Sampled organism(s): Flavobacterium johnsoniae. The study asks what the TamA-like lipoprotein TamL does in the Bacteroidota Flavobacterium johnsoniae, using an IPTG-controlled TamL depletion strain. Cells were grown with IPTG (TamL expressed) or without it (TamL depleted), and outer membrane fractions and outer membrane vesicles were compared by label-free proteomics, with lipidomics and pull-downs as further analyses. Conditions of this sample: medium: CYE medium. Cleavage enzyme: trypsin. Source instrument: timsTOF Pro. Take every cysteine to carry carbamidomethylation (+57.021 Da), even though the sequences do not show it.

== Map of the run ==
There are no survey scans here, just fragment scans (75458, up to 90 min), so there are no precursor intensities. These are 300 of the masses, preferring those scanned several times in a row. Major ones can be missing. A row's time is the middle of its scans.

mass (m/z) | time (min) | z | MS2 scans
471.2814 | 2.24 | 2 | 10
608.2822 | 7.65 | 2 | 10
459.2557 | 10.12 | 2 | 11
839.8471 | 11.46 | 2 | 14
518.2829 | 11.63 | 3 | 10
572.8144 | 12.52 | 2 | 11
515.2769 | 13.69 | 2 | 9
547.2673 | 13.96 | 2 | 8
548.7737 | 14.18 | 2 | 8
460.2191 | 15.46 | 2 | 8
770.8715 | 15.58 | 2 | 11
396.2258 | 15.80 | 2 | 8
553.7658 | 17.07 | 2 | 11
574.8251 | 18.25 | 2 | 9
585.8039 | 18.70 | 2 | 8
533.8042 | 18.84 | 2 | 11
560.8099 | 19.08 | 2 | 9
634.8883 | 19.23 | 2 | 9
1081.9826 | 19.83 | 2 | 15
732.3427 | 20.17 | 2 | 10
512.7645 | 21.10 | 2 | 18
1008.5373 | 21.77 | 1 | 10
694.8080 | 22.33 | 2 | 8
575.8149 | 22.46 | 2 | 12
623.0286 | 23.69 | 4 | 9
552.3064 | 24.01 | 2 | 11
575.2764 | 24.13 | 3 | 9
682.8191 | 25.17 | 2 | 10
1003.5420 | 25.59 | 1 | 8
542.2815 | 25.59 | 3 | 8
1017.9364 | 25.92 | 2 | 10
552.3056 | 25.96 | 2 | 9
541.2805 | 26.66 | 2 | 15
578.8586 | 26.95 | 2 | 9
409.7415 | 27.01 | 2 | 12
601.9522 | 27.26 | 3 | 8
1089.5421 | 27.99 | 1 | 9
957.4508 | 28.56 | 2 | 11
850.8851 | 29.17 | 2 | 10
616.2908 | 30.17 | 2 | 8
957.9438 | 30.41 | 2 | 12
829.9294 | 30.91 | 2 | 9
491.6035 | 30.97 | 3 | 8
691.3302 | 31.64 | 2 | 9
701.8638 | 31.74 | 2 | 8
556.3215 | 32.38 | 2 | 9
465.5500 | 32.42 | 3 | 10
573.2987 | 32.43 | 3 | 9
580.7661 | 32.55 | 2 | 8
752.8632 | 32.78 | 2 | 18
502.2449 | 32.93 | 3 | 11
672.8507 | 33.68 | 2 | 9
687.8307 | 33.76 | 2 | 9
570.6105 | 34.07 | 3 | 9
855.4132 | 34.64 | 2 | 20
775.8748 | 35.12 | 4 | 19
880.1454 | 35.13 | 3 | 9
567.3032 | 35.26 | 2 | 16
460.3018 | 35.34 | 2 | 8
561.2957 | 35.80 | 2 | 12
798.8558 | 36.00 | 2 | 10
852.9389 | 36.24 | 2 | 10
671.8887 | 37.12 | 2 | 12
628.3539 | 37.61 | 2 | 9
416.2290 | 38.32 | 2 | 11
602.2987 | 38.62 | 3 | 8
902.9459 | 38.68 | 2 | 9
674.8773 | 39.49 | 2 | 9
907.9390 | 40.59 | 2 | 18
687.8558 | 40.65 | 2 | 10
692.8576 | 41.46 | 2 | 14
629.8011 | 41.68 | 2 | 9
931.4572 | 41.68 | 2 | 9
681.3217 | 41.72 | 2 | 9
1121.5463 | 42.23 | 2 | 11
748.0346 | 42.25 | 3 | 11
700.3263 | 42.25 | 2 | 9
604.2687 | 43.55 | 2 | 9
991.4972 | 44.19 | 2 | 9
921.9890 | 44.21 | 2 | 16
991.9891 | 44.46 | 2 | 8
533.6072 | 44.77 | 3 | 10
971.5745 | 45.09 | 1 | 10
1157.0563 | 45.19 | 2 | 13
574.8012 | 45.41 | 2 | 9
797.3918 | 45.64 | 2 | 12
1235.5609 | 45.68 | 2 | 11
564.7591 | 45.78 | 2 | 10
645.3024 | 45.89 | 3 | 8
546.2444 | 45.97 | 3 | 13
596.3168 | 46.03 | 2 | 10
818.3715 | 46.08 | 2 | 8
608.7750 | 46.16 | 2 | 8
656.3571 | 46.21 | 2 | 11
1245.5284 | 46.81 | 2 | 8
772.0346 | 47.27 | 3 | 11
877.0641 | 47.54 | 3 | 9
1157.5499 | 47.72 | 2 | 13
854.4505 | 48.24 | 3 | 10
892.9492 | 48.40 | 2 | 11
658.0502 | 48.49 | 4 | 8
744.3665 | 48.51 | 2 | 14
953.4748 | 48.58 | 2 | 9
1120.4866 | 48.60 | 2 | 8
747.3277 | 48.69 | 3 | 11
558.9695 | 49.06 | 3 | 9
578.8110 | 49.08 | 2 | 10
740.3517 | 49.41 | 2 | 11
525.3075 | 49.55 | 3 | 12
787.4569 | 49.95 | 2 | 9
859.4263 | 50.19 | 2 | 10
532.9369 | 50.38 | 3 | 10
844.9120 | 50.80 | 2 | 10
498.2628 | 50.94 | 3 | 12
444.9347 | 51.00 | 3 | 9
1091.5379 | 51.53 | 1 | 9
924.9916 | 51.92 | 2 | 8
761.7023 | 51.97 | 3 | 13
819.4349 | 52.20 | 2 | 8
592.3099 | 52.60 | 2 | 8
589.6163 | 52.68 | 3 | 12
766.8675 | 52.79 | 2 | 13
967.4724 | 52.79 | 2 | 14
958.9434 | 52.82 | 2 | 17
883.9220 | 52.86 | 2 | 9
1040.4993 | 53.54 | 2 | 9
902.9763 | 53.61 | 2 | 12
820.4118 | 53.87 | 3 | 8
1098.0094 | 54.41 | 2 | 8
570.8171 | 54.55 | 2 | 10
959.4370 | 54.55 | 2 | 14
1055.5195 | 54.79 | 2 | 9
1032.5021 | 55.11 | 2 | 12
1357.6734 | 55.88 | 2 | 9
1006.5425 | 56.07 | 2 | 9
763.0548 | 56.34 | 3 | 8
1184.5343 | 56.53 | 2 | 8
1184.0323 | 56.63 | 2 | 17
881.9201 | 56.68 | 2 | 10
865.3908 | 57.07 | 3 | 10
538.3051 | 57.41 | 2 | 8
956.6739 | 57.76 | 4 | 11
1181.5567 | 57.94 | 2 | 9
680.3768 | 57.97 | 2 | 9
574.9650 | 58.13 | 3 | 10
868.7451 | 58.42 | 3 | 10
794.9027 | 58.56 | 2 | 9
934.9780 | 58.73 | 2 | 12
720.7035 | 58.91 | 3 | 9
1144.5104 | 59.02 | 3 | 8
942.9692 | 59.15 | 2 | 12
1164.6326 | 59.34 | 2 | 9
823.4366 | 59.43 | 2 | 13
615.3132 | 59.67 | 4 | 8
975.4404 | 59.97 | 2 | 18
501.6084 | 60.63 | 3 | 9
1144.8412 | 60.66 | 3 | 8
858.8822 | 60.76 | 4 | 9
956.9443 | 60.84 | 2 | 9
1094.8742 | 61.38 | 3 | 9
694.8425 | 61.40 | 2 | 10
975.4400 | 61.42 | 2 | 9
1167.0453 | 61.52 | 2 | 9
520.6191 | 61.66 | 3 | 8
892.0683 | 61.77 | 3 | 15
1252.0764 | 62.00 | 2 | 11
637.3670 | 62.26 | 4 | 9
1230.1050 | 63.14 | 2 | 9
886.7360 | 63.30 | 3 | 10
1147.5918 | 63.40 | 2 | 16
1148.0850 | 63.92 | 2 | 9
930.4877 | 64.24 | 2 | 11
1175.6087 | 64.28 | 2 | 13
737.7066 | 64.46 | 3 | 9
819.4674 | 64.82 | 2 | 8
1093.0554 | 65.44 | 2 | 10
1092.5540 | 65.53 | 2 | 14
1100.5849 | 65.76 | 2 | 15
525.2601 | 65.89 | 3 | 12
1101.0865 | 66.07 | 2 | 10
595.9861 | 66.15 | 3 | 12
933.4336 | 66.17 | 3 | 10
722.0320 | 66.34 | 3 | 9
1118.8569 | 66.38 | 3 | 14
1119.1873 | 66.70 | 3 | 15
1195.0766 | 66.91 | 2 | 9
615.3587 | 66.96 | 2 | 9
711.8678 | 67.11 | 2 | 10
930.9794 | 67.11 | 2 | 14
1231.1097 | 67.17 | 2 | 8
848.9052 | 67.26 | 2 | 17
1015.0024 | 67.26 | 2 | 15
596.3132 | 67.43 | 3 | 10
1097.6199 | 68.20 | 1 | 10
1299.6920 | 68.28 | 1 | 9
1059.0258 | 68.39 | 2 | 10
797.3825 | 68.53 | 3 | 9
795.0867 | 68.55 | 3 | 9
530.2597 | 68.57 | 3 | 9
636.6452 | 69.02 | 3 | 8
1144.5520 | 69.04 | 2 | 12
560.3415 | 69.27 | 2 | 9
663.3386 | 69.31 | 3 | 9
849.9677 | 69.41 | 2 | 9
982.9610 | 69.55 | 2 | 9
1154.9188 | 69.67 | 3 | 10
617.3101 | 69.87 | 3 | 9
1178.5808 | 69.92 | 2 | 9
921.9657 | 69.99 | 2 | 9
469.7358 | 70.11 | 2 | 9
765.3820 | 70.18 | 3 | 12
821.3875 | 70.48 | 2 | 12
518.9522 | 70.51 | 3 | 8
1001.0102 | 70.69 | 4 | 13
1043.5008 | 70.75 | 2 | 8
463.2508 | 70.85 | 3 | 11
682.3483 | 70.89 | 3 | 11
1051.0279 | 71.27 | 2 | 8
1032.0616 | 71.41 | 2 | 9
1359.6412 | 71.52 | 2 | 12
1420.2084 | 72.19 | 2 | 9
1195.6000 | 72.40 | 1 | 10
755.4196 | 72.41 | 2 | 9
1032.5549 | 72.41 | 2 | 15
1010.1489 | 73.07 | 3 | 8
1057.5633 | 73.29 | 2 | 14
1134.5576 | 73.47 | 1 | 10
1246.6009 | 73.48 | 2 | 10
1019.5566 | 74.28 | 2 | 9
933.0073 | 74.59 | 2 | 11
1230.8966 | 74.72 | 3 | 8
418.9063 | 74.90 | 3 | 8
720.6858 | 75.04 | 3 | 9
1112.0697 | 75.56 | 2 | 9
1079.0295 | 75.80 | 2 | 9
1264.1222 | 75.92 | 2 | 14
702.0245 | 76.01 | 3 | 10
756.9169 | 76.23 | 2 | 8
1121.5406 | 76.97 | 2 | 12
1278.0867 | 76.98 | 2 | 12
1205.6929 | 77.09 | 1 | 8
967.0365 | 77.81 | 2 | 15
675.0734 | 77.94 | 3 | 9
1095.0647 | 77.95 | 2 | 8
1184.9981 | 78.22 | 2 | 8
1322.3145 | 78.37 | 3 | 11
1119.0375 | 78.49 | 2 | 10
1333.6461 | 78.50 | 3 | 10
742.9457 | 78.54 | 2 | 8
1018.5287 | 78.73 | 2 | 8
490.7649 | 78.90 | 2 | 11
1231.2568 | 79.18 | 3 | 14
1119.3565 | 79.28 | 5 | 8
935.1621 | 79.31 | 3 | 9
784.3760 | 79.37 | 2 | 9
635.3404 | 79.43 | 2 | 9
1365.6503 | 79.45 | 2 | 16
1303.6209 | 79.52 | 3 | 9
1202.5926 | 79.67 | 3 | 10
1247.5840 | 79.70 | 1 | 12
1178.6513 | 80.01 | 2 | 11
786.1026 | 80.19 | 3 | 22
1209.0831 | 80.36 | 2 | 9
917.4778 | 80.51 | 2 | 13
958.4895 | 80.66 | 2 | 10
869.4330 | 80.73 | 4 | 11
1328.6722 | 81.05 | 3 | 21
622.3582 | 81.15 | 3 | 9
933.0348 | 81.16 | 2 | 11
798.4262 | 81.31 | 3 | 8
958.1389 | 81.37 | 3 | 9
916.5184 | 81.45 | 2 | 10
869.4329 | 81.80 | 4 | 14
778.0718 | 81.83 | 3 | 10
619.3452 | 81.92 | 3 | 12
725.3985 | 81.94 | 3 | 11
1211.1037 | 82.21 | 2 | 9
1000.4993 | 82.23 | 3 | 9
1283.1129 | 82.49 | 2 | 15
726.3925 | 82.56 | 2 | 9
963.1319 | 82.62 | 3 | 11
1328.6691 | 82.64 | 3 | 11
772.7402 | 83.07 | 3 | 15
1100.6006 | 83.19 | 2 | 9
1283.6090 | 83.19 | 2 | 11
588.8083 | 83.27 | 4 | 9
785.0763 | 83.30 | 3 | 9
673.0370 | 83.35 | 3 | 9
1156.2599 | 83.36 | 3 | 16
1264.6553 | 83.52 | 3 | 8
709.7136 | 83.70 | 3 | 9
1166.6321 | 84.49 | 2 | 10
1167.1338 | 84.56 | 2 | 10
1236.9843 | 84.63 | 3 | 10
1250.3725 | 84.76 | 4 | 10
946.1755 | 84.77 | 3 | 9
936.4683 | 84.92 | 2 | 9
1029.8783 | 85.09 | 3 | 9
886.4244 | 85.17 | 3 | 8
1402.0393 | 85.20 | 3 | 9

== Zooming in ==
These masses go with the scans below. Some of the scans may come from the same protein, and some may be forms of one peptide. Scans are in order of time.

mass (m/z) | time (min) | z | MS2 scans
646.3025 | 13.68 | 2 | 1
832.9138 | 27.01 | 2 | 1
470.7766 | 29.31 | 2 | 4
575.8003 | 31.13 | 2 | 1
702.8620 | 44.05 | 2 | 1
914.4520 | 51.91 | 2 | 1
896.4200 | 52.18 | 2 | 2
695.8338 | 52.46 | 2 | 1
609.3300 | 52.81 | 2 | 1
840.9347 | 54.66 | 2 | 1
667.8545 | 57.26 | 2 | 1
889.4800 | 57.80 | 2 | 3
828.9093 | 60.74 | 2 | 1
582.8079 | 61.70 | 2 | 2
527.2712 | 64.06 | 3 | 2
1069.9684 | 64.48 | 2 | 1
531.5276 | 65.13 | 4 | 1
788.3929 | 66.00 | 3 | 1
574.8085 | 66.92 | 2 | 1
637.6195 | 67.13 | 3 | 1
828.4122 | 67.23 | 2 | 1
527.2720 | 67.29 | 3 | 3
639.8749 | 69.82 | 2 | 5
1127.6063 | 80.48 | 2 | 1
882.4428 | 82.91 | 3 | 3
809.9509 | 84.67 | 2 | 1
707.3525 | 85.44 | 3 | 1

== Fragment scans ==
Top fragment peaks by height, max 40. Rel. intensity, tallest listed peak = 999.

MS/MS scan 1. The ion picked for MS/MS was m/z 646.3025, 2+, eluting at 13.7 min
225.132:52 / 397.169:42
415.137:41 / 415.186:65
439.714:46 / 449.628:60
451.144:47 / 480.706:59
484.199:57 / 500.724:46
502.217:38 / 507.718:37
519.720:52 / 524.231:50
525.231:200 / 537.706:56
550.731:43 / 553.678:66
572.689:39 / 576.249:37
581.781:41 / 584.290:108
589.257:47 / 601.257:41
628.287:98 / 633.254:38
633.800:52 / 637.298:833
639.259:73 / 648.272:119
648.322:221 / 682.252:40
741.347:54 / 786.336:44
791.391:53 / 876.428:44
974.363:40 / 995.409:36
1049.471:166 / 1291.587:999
Leading candidate: EIGDSHFSSNAK (almost certain)
Protein: GTP cyclohydrolase 1 (folE, A5FHM7)
Annotated peaks: 1049.47: y10 | 525.23: y10++ | 581.78: y11++ | 415.19: b4 | 502.22: b5 | 786.34: b7 | 480.71: b9++ | 397.17: b4-H2O | 484.20: b5-H2O | 637.30: p-H2O++

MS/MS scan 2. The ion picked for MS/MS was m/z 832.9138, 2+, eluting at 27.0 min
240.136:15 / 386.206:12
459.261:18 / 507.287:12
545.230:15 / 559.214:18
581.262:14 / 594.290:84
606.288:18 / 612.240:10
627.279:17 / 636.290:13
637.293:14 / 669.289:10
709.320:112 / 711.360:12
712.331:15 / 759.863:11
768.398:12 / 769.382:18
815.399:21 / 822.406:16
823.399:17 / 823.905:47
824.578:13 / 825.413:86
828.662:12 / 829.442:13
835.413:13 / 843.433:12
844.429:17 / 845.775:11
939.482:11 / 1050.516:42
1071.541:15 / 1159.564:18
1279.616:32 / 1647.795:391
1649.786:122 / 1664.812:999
Leading candidate: FDTTLPDFLQDQPK (about even)
Protein: DUF1800 domain-containing protein (SAMN05444388_11139, A0A1M5TAM7), if the peptide is right
Annotated peaks: 1050.52: b9 | 711.36: y6-NH3 | 823.91: p-H2O++ | 1664.81: p

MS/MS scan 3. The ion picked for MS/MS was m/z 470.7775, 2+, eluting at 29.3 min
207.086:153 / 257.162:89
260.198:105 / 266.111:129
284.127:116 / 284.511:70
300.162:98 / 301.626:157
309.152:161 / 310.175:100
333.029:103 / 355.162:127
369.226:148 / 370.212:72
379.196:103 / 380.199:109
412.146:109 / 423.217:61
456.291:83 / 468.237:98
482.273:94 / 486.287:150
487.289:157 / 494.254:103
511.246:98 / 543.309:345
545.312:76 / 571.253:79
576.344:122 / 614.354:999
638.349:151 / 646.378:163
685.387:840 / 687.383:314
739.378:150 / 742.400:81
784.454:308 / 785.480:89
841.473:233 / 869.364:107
Leading candidate: VGVAAGPELK (almost certain)
Protein: Lipoprotein (SAMN05444388_11834, A0A1M5VLB3)
Annotated peaks: 260.20: y2 | 486.29: y4 | 543.31: y5 | 614.35: y6 | 685.39: y7 | 784.45: y8 | 841.47: y9 | 355.16: internal-AGPE

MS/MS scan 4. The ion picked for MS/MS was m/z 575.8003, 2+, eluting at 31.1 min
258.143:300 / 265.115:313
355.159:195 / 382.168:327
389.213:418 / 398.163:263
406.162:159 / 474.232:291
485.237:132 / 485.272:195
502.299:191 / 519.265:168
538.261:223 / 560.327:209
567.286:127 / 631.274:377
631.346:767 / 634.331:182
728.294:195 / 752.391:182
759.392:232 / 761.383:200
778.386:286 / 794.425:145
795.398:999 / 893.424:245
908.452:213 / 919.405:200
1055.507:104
Leading candidate: no peptide assigned

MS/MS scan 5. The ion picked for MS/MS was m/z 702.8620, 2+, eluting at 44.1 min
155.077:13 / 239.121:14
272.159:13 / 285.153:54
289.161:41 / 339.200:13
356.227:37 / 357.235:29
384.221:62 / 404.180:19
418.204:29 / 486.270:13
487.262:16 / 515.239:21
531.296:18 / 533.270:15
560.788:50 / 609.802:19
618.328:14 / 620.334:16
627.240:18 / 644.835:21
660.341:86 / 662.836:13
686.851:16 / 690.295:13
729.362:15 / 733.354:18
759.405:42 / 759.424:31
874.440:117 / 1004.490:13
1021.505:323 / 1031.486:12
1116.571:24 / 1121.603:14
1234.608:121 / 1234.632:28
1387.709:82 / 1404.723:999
Leading candidate: (+42.01)-KNSKNTISNSNR (about even) / K(+42.01)NSKNTISNSNR (about even)
Same sequence; the site is what is uncertain.
Protein: TPM domain-containing protein (Fjoh_1889, A5FIP4)
Annotated peaks for the leading candidate: 289.16: y2 | 560.79: y10++ | 1234.61: y11 | 285.15: b2 | 1116.57: b10 | 1404.72: p

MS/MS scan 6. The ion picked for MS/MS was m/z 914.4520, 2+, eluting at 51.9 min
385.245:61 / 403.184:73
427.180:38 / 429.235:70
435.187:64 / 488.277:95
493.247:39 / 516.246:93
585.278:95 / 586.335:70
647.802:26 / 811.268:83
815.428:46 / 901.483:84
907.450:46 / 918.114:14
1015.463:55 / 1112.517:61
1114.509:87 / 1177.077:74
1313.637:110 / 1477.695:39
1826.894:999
Leading candidate: SSDIISLHCPLNDQTK (about even)
Protein: D-lactate dehydrogenase (SAMN05444388_11375, A0A1M5UAT3), if the peptide is right
Annotated peaks: 815.43: y7 | 1112.52: y9 | 403.18: b4 | 647.80: y11-H2O++ | 585.28: b6-H2O

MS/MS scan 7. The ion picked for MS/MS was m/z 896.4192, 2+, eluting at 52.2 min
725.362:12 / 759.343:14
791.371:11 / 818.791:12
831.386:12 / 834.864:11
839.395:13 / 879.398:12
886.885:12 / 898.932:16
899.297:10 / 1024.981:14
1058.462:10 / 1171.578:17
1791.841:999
Leading candidate: NPLREDAFDITDEEK (about even)
Protein: GTP cyclohydrolase 1 (folE, A5FHM7), if the peptide is right
Annotated peaks: 839.40: y14++ | 725.36: b6 | 1171.58: b10 | 831.39: y7-H2O | 1791.84: p

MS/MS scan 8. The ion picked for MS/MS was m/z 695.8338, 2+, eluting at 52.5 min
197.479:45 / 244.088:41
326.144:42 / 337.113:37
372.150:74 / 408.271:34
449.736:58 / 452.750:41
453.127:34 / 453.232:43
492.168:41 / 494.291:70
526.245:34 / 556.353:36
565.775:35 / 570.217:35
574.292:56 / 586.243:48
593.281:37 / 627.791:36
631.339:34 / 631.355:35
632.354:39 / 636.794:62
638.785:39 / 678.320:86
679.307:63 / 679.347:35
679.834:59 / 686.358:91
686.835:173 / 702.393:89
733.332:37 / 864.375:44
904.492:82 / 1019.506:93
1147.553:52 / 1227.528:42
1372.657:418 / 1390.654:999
Leading candidate: ENQDTTAHSFLK (almost certain)
Protein: Uracil phosphoribosyltransferase (SAMN05444388_101904, A0A1M6PUK5)
Annotated peaks: 494.29: y4 | 631.36: y5 | 702.39: y6 | 904.49: y8 | 452.75: y8++ | 1019.51: y9 | 1147.55: y10 | 574.29: y10++ | 372.15: b3 | 565.78: y10-NH3++ | 570.22: b5-H2O | 1227.53: b11-NH3 | 686.84: p-H2O++ | 1390.65: p

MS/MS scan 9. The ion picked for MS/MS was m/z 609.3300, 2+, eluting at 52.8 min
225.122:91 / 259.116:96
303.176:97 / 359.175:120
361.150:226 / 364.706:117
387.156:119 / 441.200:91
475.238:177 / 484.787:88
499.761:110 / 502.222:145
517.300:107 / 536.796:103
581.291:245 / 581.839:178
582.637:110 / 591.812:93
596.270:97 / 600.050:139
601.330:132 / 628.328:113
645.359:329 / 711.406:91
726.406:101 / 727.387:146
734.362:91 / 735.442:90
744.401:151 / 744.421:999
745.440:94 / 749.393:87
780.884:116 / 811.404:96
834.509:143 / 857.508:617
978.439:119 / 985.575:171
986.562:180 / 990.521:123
Leading candidate: TMQIVQELQK (almost certain)
Protein: GTP cyclohydrolase 1 (folE, A5FHM7)
Annotated peaks: 517.30: y4 | 645.36: y5 | 744.42: y6 | 857.51: y7 | 985.58: y8 | 361.15: b3 | 628.33: y5-NH3 | 726.41: y6-H2O | 727.39: y6-NH3

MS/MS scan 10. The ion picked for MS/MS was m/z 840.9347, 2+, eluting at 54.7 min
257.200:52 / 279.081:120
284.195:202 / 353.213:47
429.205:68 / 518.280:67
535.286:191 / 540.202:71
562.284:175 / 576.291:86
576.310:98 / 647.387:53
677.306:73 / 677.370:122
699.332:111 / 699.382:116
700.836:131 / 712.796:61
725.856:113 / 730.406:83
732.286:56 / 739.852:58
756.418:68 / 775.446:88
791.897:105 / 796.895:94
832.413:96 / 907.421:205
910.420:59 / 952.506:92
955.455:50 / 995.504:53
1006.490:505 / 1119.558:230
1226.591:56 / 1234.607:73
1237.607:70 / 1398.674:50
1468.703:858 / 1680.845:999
Leading candidate: VLAYDIVENEEMKK (almost certain)
Protein: D-lactate dehydrogenase (SAMN05444388_11375, A0A1M5UAT3)
Annotated peaks: 535.29: y4 | 907.42: y7 | 1006.49: y8 | 1119.56: y9 | 1234.61: y10 | 699.33: y11++ | 1468.70: y12 | 284.20: b3 | 562.28: b5 | 725.86: y12-H2O++ | 756.42: b7-H2O | 832.41: p-NH3++ | 1680.85: p

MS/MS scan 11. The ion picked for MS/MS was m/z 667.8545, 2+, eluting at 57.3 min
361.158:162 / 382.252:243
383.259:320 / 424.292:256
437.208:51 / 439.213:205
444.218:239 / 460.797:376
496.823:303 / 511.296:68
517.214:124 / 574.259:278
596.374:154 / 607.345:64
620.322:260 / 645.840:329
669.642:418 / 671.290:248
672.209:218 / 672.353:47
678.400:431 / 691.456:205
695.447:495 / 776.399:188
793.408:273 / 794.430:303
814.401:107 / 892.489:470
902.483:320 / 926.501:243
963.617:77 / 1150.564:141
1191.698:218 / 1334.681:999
Leading candidate: AIEEVDKIFDR (almost certain)
Protein: Uncharacterized protein (Fjoh_3030, A5FFH0)
Annotated peaks: 437.21: y3 | 678.40: y5 | 793.41: y6 | 892.49: y7 | 1150.56: y9 | 776.40: y6-NH3 | 1334.68: p

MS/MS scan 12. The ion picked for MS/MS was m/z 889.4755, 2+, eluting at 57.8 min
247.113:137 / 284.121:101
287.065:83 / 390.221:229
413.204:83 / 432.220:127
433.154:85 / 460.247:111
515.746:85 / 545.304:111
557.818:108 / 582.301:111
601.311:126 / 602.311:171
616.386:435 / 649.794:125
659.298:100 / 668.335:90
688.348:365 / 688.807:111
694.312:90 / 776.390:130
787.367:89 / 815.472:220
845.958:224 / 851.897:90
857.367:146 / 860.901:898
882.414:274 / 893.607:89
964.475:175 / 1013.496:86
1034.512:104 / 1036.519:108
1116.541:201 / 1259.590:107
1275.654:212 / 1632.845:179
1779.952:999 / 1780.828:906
Leading candidate: VKQFLQAFQSPEVEK (highly likely)
Protein: Lipoprotein (SAMN05444388_11834, A0A1M5VLB3)
Annotated peaks: 601.31: y5 | 688.35: y6 | 1034.51: y9 | 1275.65: y11 | 616.39: b5 | 815.47: b7

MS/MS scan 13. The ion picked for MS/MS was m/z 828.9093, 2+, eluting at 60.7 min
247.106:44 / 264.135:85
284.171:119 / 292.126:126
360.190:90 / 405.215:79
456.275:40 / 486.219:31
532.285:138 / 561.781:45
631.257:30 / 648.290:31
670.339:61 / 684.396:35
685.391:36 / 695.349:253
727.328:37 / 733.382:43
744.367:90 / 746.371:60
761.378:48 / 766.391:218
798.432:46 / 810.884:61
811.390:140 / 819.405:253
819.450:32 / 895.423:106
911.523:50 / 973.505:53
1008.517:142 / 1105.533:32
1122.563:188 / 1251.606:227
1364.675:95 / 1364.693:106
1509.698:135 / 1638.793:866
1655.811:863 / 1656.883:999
Leading candidate: not identified
Part of the spectrum fits: QYIENLEAYTFHK, 2+, precursor 828.41. Ions: 284.17: y2 | 405.22: b3 | 532.29: y4 | 695.35: y5 | 761.38: b6 | 766.39: y6 | 1008.52: y8 | 1122.56: y9 | 1251.61: y10 | 1364.69: y11 | 1509.70: b12

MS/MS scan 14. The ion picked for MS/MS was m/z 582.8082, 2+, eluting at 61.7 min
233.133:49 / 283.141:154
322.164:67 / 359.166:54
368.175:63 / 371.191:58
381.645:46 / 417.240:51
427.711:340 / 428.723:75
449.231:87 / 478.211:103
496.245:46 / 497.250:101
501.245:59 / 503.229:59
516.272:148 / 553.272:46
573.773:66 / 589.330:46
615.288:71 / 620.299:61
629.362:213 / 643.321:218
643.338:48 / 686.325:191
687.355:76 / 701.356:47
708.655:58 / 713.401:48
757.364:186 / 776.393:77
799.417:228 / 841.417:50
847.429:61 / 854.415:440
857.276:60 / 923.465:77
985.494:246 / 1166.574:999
Leading candidate: AGIFM(+15.99)LPTGNK (highly likely)
Protein: Protoheme IX farnesyltransferase (ctaB, A5FJD0)
Annotated peaks: 516.27: y5 | 629.36: y6 | 776.39: y7 | 923.47: y8 | 847.43: b8

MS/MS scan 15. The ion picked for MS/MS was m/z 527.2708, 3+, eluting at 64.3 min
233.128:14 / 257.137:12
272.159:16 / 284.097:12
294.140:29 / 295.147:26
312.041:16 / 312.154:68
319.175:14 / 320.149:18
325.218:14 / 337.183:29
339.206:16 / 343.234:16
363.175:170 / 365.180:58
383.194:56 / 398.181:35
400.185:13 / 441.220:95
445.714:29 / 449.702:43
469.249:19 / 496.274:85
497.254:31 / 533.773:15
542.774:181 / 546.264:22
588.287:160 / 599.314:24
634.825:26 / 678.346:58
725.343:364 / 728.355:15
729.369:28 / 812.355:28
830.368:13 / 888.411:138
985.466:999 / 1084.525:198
Leading candidate: LLPGDLSEKFDM(+15.99)AK (about even)
Protein: NAD(P)-dependent dehydrogenase, short-chain alcohol dehydrogenase family (SAMN05444388_102648, A0A1M5JR49), if the peptide is right
Annotated peaks: 365.18: y3 | 1084.53: y9 | 542.77: y9++ | 496.27: b5 | 533.77: y9-H2O++ | 725.34: y13-NH3++ | 599.31: b11-H2O++ | 383.19: internal-LPGD

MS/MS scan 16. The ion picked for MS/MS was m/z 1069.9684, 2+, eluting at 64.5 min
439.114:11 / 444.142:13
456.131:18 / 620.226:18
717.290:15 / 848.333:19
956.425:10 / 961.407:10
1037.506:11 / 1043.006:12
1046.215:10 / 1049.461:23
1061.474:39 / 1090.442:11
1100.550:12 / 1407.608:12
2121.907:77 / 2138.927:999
Leading candidate: NNEDFLDEIGDSHFSSNAK (about even)
Protein: GTP cyclohydrolase 1 (folE, A5FHM7), if the peptide is right
Annotated peaks: 1049.46: y10 | 620.23: b5 | 848.33: b7 | 961.41: b17++ | 456.13: b4-NH3 | 1061.47: p-NH3++ | 2138.93: p

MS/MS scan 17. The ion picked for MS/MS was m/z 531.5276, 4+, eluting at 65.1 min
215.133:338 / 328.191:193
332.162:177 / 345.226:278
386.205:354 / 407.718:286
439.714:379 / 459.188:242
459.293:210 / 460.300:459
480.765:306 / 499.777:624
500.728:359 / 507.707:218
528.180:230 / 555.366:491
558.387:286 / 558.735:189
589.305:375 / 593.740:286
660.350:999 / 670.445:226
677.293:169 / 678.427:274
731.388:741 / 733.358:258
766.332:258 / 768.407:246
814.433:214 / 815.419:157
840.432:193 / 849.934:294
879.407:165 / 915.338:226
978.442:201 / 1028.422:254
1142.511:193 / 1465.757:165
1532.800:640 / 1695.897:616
Leading candidate: NITVYSTCEHHLLPIIGR (about even)
Protein: GTP cyclohydrolase 1 (folE, A5FHM7), if the peptide is right
Annotated peaks: 345.23: y3 | 555.37: y5 | 1532.80: y13 | 1695.90: y14 | 328.19: y3-NH3

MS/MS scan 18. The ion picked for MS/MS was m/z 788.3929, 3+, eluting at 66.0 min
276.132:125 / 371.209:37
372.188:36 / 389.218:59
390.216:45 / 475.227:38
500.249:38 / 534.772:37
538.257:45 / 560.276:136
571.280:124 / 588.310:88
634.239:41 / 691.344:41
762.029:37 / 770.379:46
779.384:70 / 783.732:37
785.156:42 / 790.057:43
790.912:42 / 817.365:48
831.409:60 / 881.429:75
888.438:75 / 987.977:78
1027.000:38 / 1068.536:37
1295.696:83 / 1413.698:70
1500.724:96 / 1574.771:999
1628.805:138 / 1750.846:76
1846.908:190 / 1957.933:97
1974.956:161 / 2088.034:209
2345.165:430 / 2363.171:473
Leading candidate: QFLQAFQSPEVEKAAEHEFK (highly likely)
Protein: Lipoprotein (SAMN05444388_11834, A0A1M5VLB3)
Annotated peaks: 560.28: y4 | 831.41: y7 | 1413.70: y12 | 1500.72: y13 | 1628.81: y14 | 888.44: y15++ | 1846.91: y16 | 1974.96: y17 | 987.98: y17++ | 2088.03: y18 | 276.13: b2 | 389.22: b3 | 588.31: b5 | 1957.93: y17-NH3 | 371.21: b3-H2O | 372.19: b3-NH3 | 500.25: b4-NH3 | 571.28: b5-NH3 | 1027.00: b18-NH3++ | 2363.17: p | 475.23: internal-QAFQ

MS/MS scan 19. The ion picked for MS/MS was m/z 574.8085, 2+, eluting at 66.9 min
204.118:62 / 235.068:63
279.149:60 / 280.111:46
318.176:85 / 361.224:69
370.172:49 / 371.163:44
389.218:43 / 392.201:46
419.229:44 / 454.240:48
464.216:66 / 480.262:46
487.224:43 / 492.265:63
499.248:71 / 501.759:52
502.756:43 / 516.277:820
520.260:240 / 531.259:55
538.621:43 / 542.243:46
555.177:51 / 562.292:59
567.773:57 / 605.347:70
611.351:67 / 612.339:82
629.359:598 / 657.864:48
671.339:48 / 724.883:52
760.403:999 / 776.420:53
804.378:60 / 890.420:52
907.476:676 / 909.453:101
Compared with scan 14, this peptide measures about 16.00 Da lighter. Shared peaks include that scan's y5 and y6. Moved by the same mass: that scan's y7 to 760.40, y8 to 907.48.
Leading candidate: AGIFMLPTGNK (almost certain)
Protein: Protoheme IX farnesyltransferase (ctaB, A5FJD0)
Annotated peaks: 318.18: y3 | 419.23: y4 | 516.28: y5 | 629.36: y6 | 760.40: y7 | 907.48: y8 | 454.24: y8++ | 389.22: b4 | 520.26: b5 | 499.25: y5-NH3 | 611.35: y6-H2O | 612.34: y6-NH3 | 361.22: a4 | 492.27: a5 | 370.17: internal-PTGN | 392.20: internal-IFM

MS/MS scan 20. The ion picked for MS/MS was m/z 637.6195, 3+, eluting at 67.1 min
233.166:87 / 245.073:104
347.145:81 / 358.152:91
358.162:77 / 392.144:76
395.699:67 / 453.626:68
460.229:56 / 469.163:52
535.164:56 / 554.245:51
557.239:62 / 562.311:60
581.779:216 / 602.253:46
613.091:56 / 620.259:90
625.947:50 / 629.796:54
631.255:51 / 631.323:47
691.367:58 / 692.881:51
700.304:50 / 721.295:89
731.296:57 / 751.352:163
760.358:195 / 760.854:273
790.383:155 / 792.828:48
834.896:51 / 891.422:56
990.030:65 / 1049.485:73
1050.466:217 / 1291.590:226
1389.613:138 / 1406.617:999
Leading candidate: EDFLDEIGDSHFSSNAK (highly likely)
Protein: GTP cyclohydrolase 1 (folE, A5FHM7)
Annotated peaks: 790.38: y7 | 395.70: y7++ | 1049.49: y10 | 581.78: y11++ | 1291.59: y12 | 1406.62: y13 | 760.36: y14++ | 245.07: b2 | 392.14: b3 | 620.26: b5 | 1389.61: y13-NH3 | 751.35: y14-H2O++ | 602.25: b5-H2O | 731.30: b6-H2O | 358.16: internal-LDE | 760.85: y14++ isotope

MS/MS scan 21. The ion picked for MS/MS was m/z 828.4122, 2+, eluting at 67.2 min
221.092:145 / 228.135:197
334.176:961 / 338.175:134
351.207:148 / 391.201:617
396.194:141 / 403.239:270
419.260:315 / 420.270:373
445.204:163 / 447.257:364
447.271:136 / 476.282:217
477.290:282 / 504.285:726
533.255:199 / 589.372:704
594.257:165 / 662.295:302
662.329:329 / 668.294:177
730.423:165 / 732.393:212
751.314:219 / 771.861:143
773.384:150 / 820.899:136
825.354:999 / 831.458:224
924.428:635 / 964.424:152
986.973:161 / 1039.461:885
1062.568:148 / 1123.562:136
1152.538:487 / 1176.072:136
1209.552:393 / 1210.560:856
Leading candidate: IGYLGIDVYEQEEK (almost certain)
Protein: D-lactate dehydrogenase (SAMN05444388_11375, A0A1M5UAT3)
Annotated peaks: 533.26: y4 | 662.30: y5 | 825.35: y6 | 924.43: y7 | 1039.46: y8 | 1152.54: y9 | 1209.55: y10 | 771.86: y13++ | 334.18: b3 | 447.26: b4 | 504.29: b5 | 732.39: b7 | 831.46: b8 | 1123.56: b10 | 476.28: a5 | 221.09: internal-GY

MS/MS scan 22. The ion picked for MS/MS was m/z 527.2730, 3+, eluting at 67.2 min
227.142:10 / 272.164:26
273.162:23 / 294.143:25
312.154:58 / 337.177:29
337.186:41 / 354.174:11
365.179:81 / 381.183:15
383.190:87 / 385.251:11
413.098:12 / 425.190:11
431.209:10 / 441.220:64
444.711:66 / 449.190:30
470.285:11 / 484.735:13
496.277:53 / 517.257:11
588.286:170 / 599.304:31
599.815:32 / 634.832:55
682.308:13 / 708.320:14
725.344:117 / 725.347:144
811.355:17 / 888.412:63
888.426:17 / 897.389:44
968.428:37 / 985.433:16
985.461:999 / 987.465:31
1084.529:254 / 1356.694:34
Leading candidate: LLPGDLSEKFDM(+15.99)AK (about even)
Protein: NAD(P)-dependent dehydrogenase, short-chain alcohol dehydrogenase family (SAMN05444388_102648, A0A1M5JR49), if the peptide is right
Annotated peaks: 365.18: y3 | 1084.53: y9 | 496.28: b5 | 725.35: y13-NH3++ | 599.30: b11-H2O++ | 599.82: b11-NH3++ | 383.19: internal-LPGD

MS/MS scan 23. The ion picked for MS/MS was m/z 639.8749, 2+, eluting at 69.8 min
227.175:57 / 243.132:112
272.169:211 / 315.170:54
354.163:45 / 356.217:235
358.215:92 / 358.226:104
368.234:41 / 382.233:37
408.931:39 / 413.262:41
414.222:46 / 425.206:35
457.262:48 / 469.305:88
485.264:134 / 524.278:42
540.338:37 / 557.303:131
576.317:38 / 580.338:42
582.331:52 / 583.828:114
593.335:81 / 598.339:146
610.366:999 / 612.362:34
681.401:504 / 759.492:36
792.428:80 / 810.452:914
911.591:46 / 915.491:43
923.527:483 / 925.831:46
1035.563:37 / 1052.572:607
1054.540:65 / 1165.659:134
Leading candidate: ILELEAPQLPR (almost certain)
Protein: Lipoprotein (SAMN05444388_11834, A0A1M5VLB3)
Annotated peaks: 272.17: y2 | 610.37: y5 | 681.40: y6 | 810.45: y7 | 923.53: y8 | 1052.57: y9 | 1165.66: y10 | 227.18: b2 | 356.22: b3 | 469.31: b4 | 598.34: b5 | 368.23: y3-NH3 | 593.34: y5-NH3 | 792.43: y7-H2O | 580.34: b5-H2O | 243.13: internal-LE

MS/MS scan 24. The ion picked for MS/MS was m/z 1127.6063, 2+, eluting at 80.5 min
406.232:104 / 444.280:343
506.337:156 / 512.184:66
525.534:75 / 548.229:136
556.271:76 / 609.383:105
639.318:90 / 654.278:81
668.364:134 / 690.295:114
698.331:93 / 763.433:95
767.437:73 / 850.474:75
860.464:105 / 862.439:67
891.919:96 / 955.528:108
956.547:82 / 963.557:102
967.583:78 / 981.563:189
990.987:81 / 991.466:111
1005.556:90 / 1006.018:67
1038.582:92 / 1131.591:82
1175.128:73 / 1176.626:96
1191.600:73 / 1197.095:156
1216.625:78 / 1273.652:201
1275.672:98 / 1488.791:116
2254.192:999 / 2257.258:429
Leading candidate: ASDAPIIVTIGAGDIGEMVPSIK (highly likely)
Protein: UDP-N-acetylmuramate--L-alanine ligase (murC, A5FIY4)
Annotated peaks: 444.28: y4 | 860.46: y8 | 1216.63: y12 | 1273.65: y13 | 850.47: y17++ | 955.53: y19++ | 668.36: b7 | 767.44: b8 | 981.56: b10 | 1038.58: b11 | 963.56: b10-H2O | 2254.19: p

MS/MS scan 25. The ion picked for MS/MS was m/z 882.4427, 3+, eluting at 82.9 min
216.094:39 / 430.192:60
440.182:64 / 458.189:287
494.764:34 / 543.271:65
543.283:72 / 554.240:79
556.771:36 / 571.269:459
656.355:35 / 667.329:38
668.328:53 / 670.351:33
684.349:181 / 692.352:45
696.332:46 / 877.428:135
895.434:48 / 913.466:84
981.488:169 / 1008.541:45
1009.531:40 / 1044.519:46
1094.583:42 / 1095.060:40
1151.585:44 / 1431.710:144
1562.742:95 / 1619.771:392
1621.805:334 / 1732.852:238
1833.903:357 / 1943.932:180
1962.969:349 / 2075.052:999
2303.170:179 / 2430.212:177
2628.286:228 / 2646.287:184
Leading candidate: DVENILQTLGMDLTDDSIKGTPNR (highly likely)
Protein: GTP cyclohydrolase 1 (folE, A5FHM7)
Annotated peaks: 1431.71: y13 | 1562.74: y14 | 1619.77: y15 | 1732.85: y16 | 1833.90: y17 | 981.49: y18++ | 2075.05: y19 | 1094.58: y20++ | 1151.59: y21++ | 458.19: b4 | 571.27: b5 | 684.35: b6 | 913.47: b8 | 543.27: y10-NH3++ | 1943.93: y18-H2O | 440.18: b4-H2O | 554.24: b5-NH3 | 667.33: b6-NH3 | 1008.54: b9-H2O | 1009.53: b9-NH3 | 430.19: a4

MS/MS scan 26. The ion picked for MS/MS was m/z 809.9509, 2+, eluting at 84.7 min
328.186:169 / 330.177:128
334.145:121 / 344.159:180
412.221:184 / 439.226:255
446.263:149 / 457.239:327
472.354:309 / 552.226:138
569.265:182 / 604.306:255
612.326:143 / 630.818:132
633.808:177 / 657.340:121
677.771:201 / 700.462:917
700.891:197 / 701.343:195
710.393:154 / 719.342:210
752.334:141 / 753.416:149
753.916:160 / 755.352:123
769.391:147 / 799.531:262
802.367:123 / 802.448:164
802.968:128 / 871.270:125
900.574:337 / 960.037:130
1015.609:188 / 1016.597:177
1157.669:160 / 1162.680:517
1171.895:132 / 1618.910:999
Leading candidate: LSANAFDTVIDIVLK (highly likely)
Protein: NAD(P)-dependent dehydrogenase, short-chain alcohol dehydrogenase family (SAMN05444388_102648, A0A1M5JR49)
Annotated peaks: 472.35: y4 | 700.46: y6 | 799.53: y7 | 900.57: y8 | 1015.61: y9 | 1162.68: y10 | 753.42: y14++ | 457.24: b5 | 604.31: b6 | 719.34: b7 | 700.89: y13-H2O++ | 439.23: b5-H2O | 802.37: b8-H2O | 1618.91: p | 328.19: internal-VID | 344.16: internal-SANA | 753.92: y14++ isotope

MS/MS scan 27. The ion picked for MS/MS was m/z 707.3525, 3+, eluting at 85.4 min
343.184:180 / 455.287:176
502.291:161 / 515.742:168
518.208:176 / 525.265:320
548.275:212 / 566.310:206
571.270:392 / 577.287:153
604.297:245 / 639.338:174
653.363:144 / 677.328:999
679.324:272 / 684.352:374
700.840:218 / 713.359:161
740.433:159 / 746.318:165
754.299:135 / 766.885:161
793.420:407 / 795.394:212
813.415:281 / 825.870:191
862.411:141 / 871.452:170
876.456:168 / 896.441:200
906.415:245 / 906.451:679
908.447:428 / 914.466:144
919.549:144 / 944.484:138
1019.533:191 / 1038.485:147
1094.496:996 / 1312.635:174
Compared with scan 25, the neutral mass is about 525.27 Da lighter. Shared peaks include that scan's b5 and b6. Shifted by that mass: scan 25's y13 to 906.45 (y8 here), y15 to 1094.50 (y10 here).
Leading candidate: DVENILQTLGMDLTDDSIK (highly likely)
Protein: GTP cyclohydrolase 1 (folE, A5FHM7)
Annotated peaks: 577.29: y5 | 906.45: y8 | 1094.50: y10 | 604.30: y11++ | 571.27: b5 | 684.35: b6 | 766.89: y14-NH3++ | 944.48: y17-H2O++ | 795.39: b7-NH3 | 896.44: b8-NH3 | 1312.64: b12-NH3

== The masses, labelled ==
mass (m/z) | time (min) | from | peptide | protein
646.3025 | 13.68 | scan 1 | EIGDSHFSSNAK | folE
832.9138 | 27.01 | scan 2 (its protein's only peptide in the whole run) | FDTTLPDFLQDQPK (uncertain) | DUF1800 domain-containing protein (A0A1M5TAM7), if the peptide is right (rests on one peptide)
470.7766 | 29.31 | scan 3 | VGVAAGPELK | Lipoprotein (A0A1M5VLB3)
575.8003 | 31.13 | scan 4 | unlabelled | -
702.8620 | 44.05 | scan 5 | (+42.01)-KNSKNTISNSNR (site uncertain) | TPM domain-containing protein (A5FIP4)
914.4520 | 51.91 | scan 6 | SSDIISLHCPLNDQTK (uncertain) | D-lactate dehydrogenase (A0A1M5UAT3), if the peptide is right
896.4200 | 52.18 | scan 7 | NPLREDAFDITDEEK (uncertain) | folE, if the peptide is right
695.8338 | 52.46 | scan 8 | ENQDTTAHSFLK | Uracil phosphoribosyltransferase (A0A1M6PUK5)
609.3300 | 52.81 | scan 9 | TMQIVQELQK | folE
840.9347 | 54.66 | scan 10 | VLAYDIVENEEMKK | D-lactate dehydrogenase (A0A1M5UAT3)
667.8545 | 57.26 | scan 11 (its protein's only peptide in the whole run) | AIEEVDKIFDR | Uncharacterized protein (A5FFH0) (rests on one peptide)
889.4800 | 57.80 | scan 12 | VKQFLQAFQSPEVEK | Lipoprotein (A0A1M5VLB3)
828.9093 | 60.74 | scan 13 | unlabelled | -
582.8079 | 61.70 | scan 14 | AGIFM(+15.99)LPTGNK | ctaB
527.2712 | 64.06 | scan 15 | LLPGDLSEKFDM(+15.99)AK (uncertain) | NAD(P)-dependent dehydrogenase, short-chain alcohol dehydrogenase family (A0A1M5JR49), if the peptide is right
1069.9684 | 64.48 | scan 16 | NNEDFLDEIGDSHFSSNAK (uncertain) | folE, if the peptide is right
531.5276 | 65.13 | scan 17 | NITVYSTCEHHLLPIIGR (uncertain) | folE, if the peptide is right
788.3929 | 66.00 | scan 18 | QFLQAFQSPEVEKAAEHEFK | Lipoprotein (A0A1M5VLB3)
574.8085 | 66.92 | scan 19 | AGIFMLPTGNK | ctaB
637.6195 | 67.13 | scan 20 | EDFLDEIGDSHFSSNAK | folE
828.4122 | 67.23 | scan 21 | IGYLGIDVYEQEEK | D-lactate dehydrogenase (A0A1M5UAT3)
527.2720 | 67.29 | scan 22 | LLPGDLSEKFDM(+15.99)AK (uncertain) | NAD(P)-dependent dehydrogenase, short-chain alcohol dehydrogenase family (A0A1M5JR49), if the peptide is right
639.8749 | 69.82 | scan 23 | ILELEAPQLPR | Lipoprotein (A0A1M5VLB3)
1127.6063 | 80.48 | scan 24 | ASDAPIIVTIGAGDIGEMVPSIK | murC
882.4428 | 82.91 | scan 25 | DVENILQTLGMDLTDDSIKGTPNR | folE
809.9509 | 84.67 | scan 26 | LSANAFDTVIDIVLK | NAD(P)-dependent dehydrogenase, short-chain alcohol dehydrogenase family (A0A1M5JR49)
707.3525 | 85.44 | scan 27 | DVENILQTLGMDLTDDSIK | folE

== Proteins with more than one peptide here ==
- Scans 1, 9, 20, 25 and 27: 5 peptides of GTP cyclohydrolase 1 (folE, A5FHM7). These scans cover residues 5-21, 43-66 and 156-165 of its 223 residues. Scans 7, 16 and 17 may belong here too.
- Scans 3, 12, 18 and 23: 4 peptides of Lipoprotein (SAMN05444388_11834, A0A1M5VLB3). These scans cover residues 34-43, 178-188 and 242-263 of its 270 residues.
- Scans 10 and 21: 2 peptides of D-lactate dehydrogenase (SAMN05444388_11375, A0A1M5UAT3). These scans cover residues 171-184 and 253-266 of its 333 residues. Scan 6 may belong here too.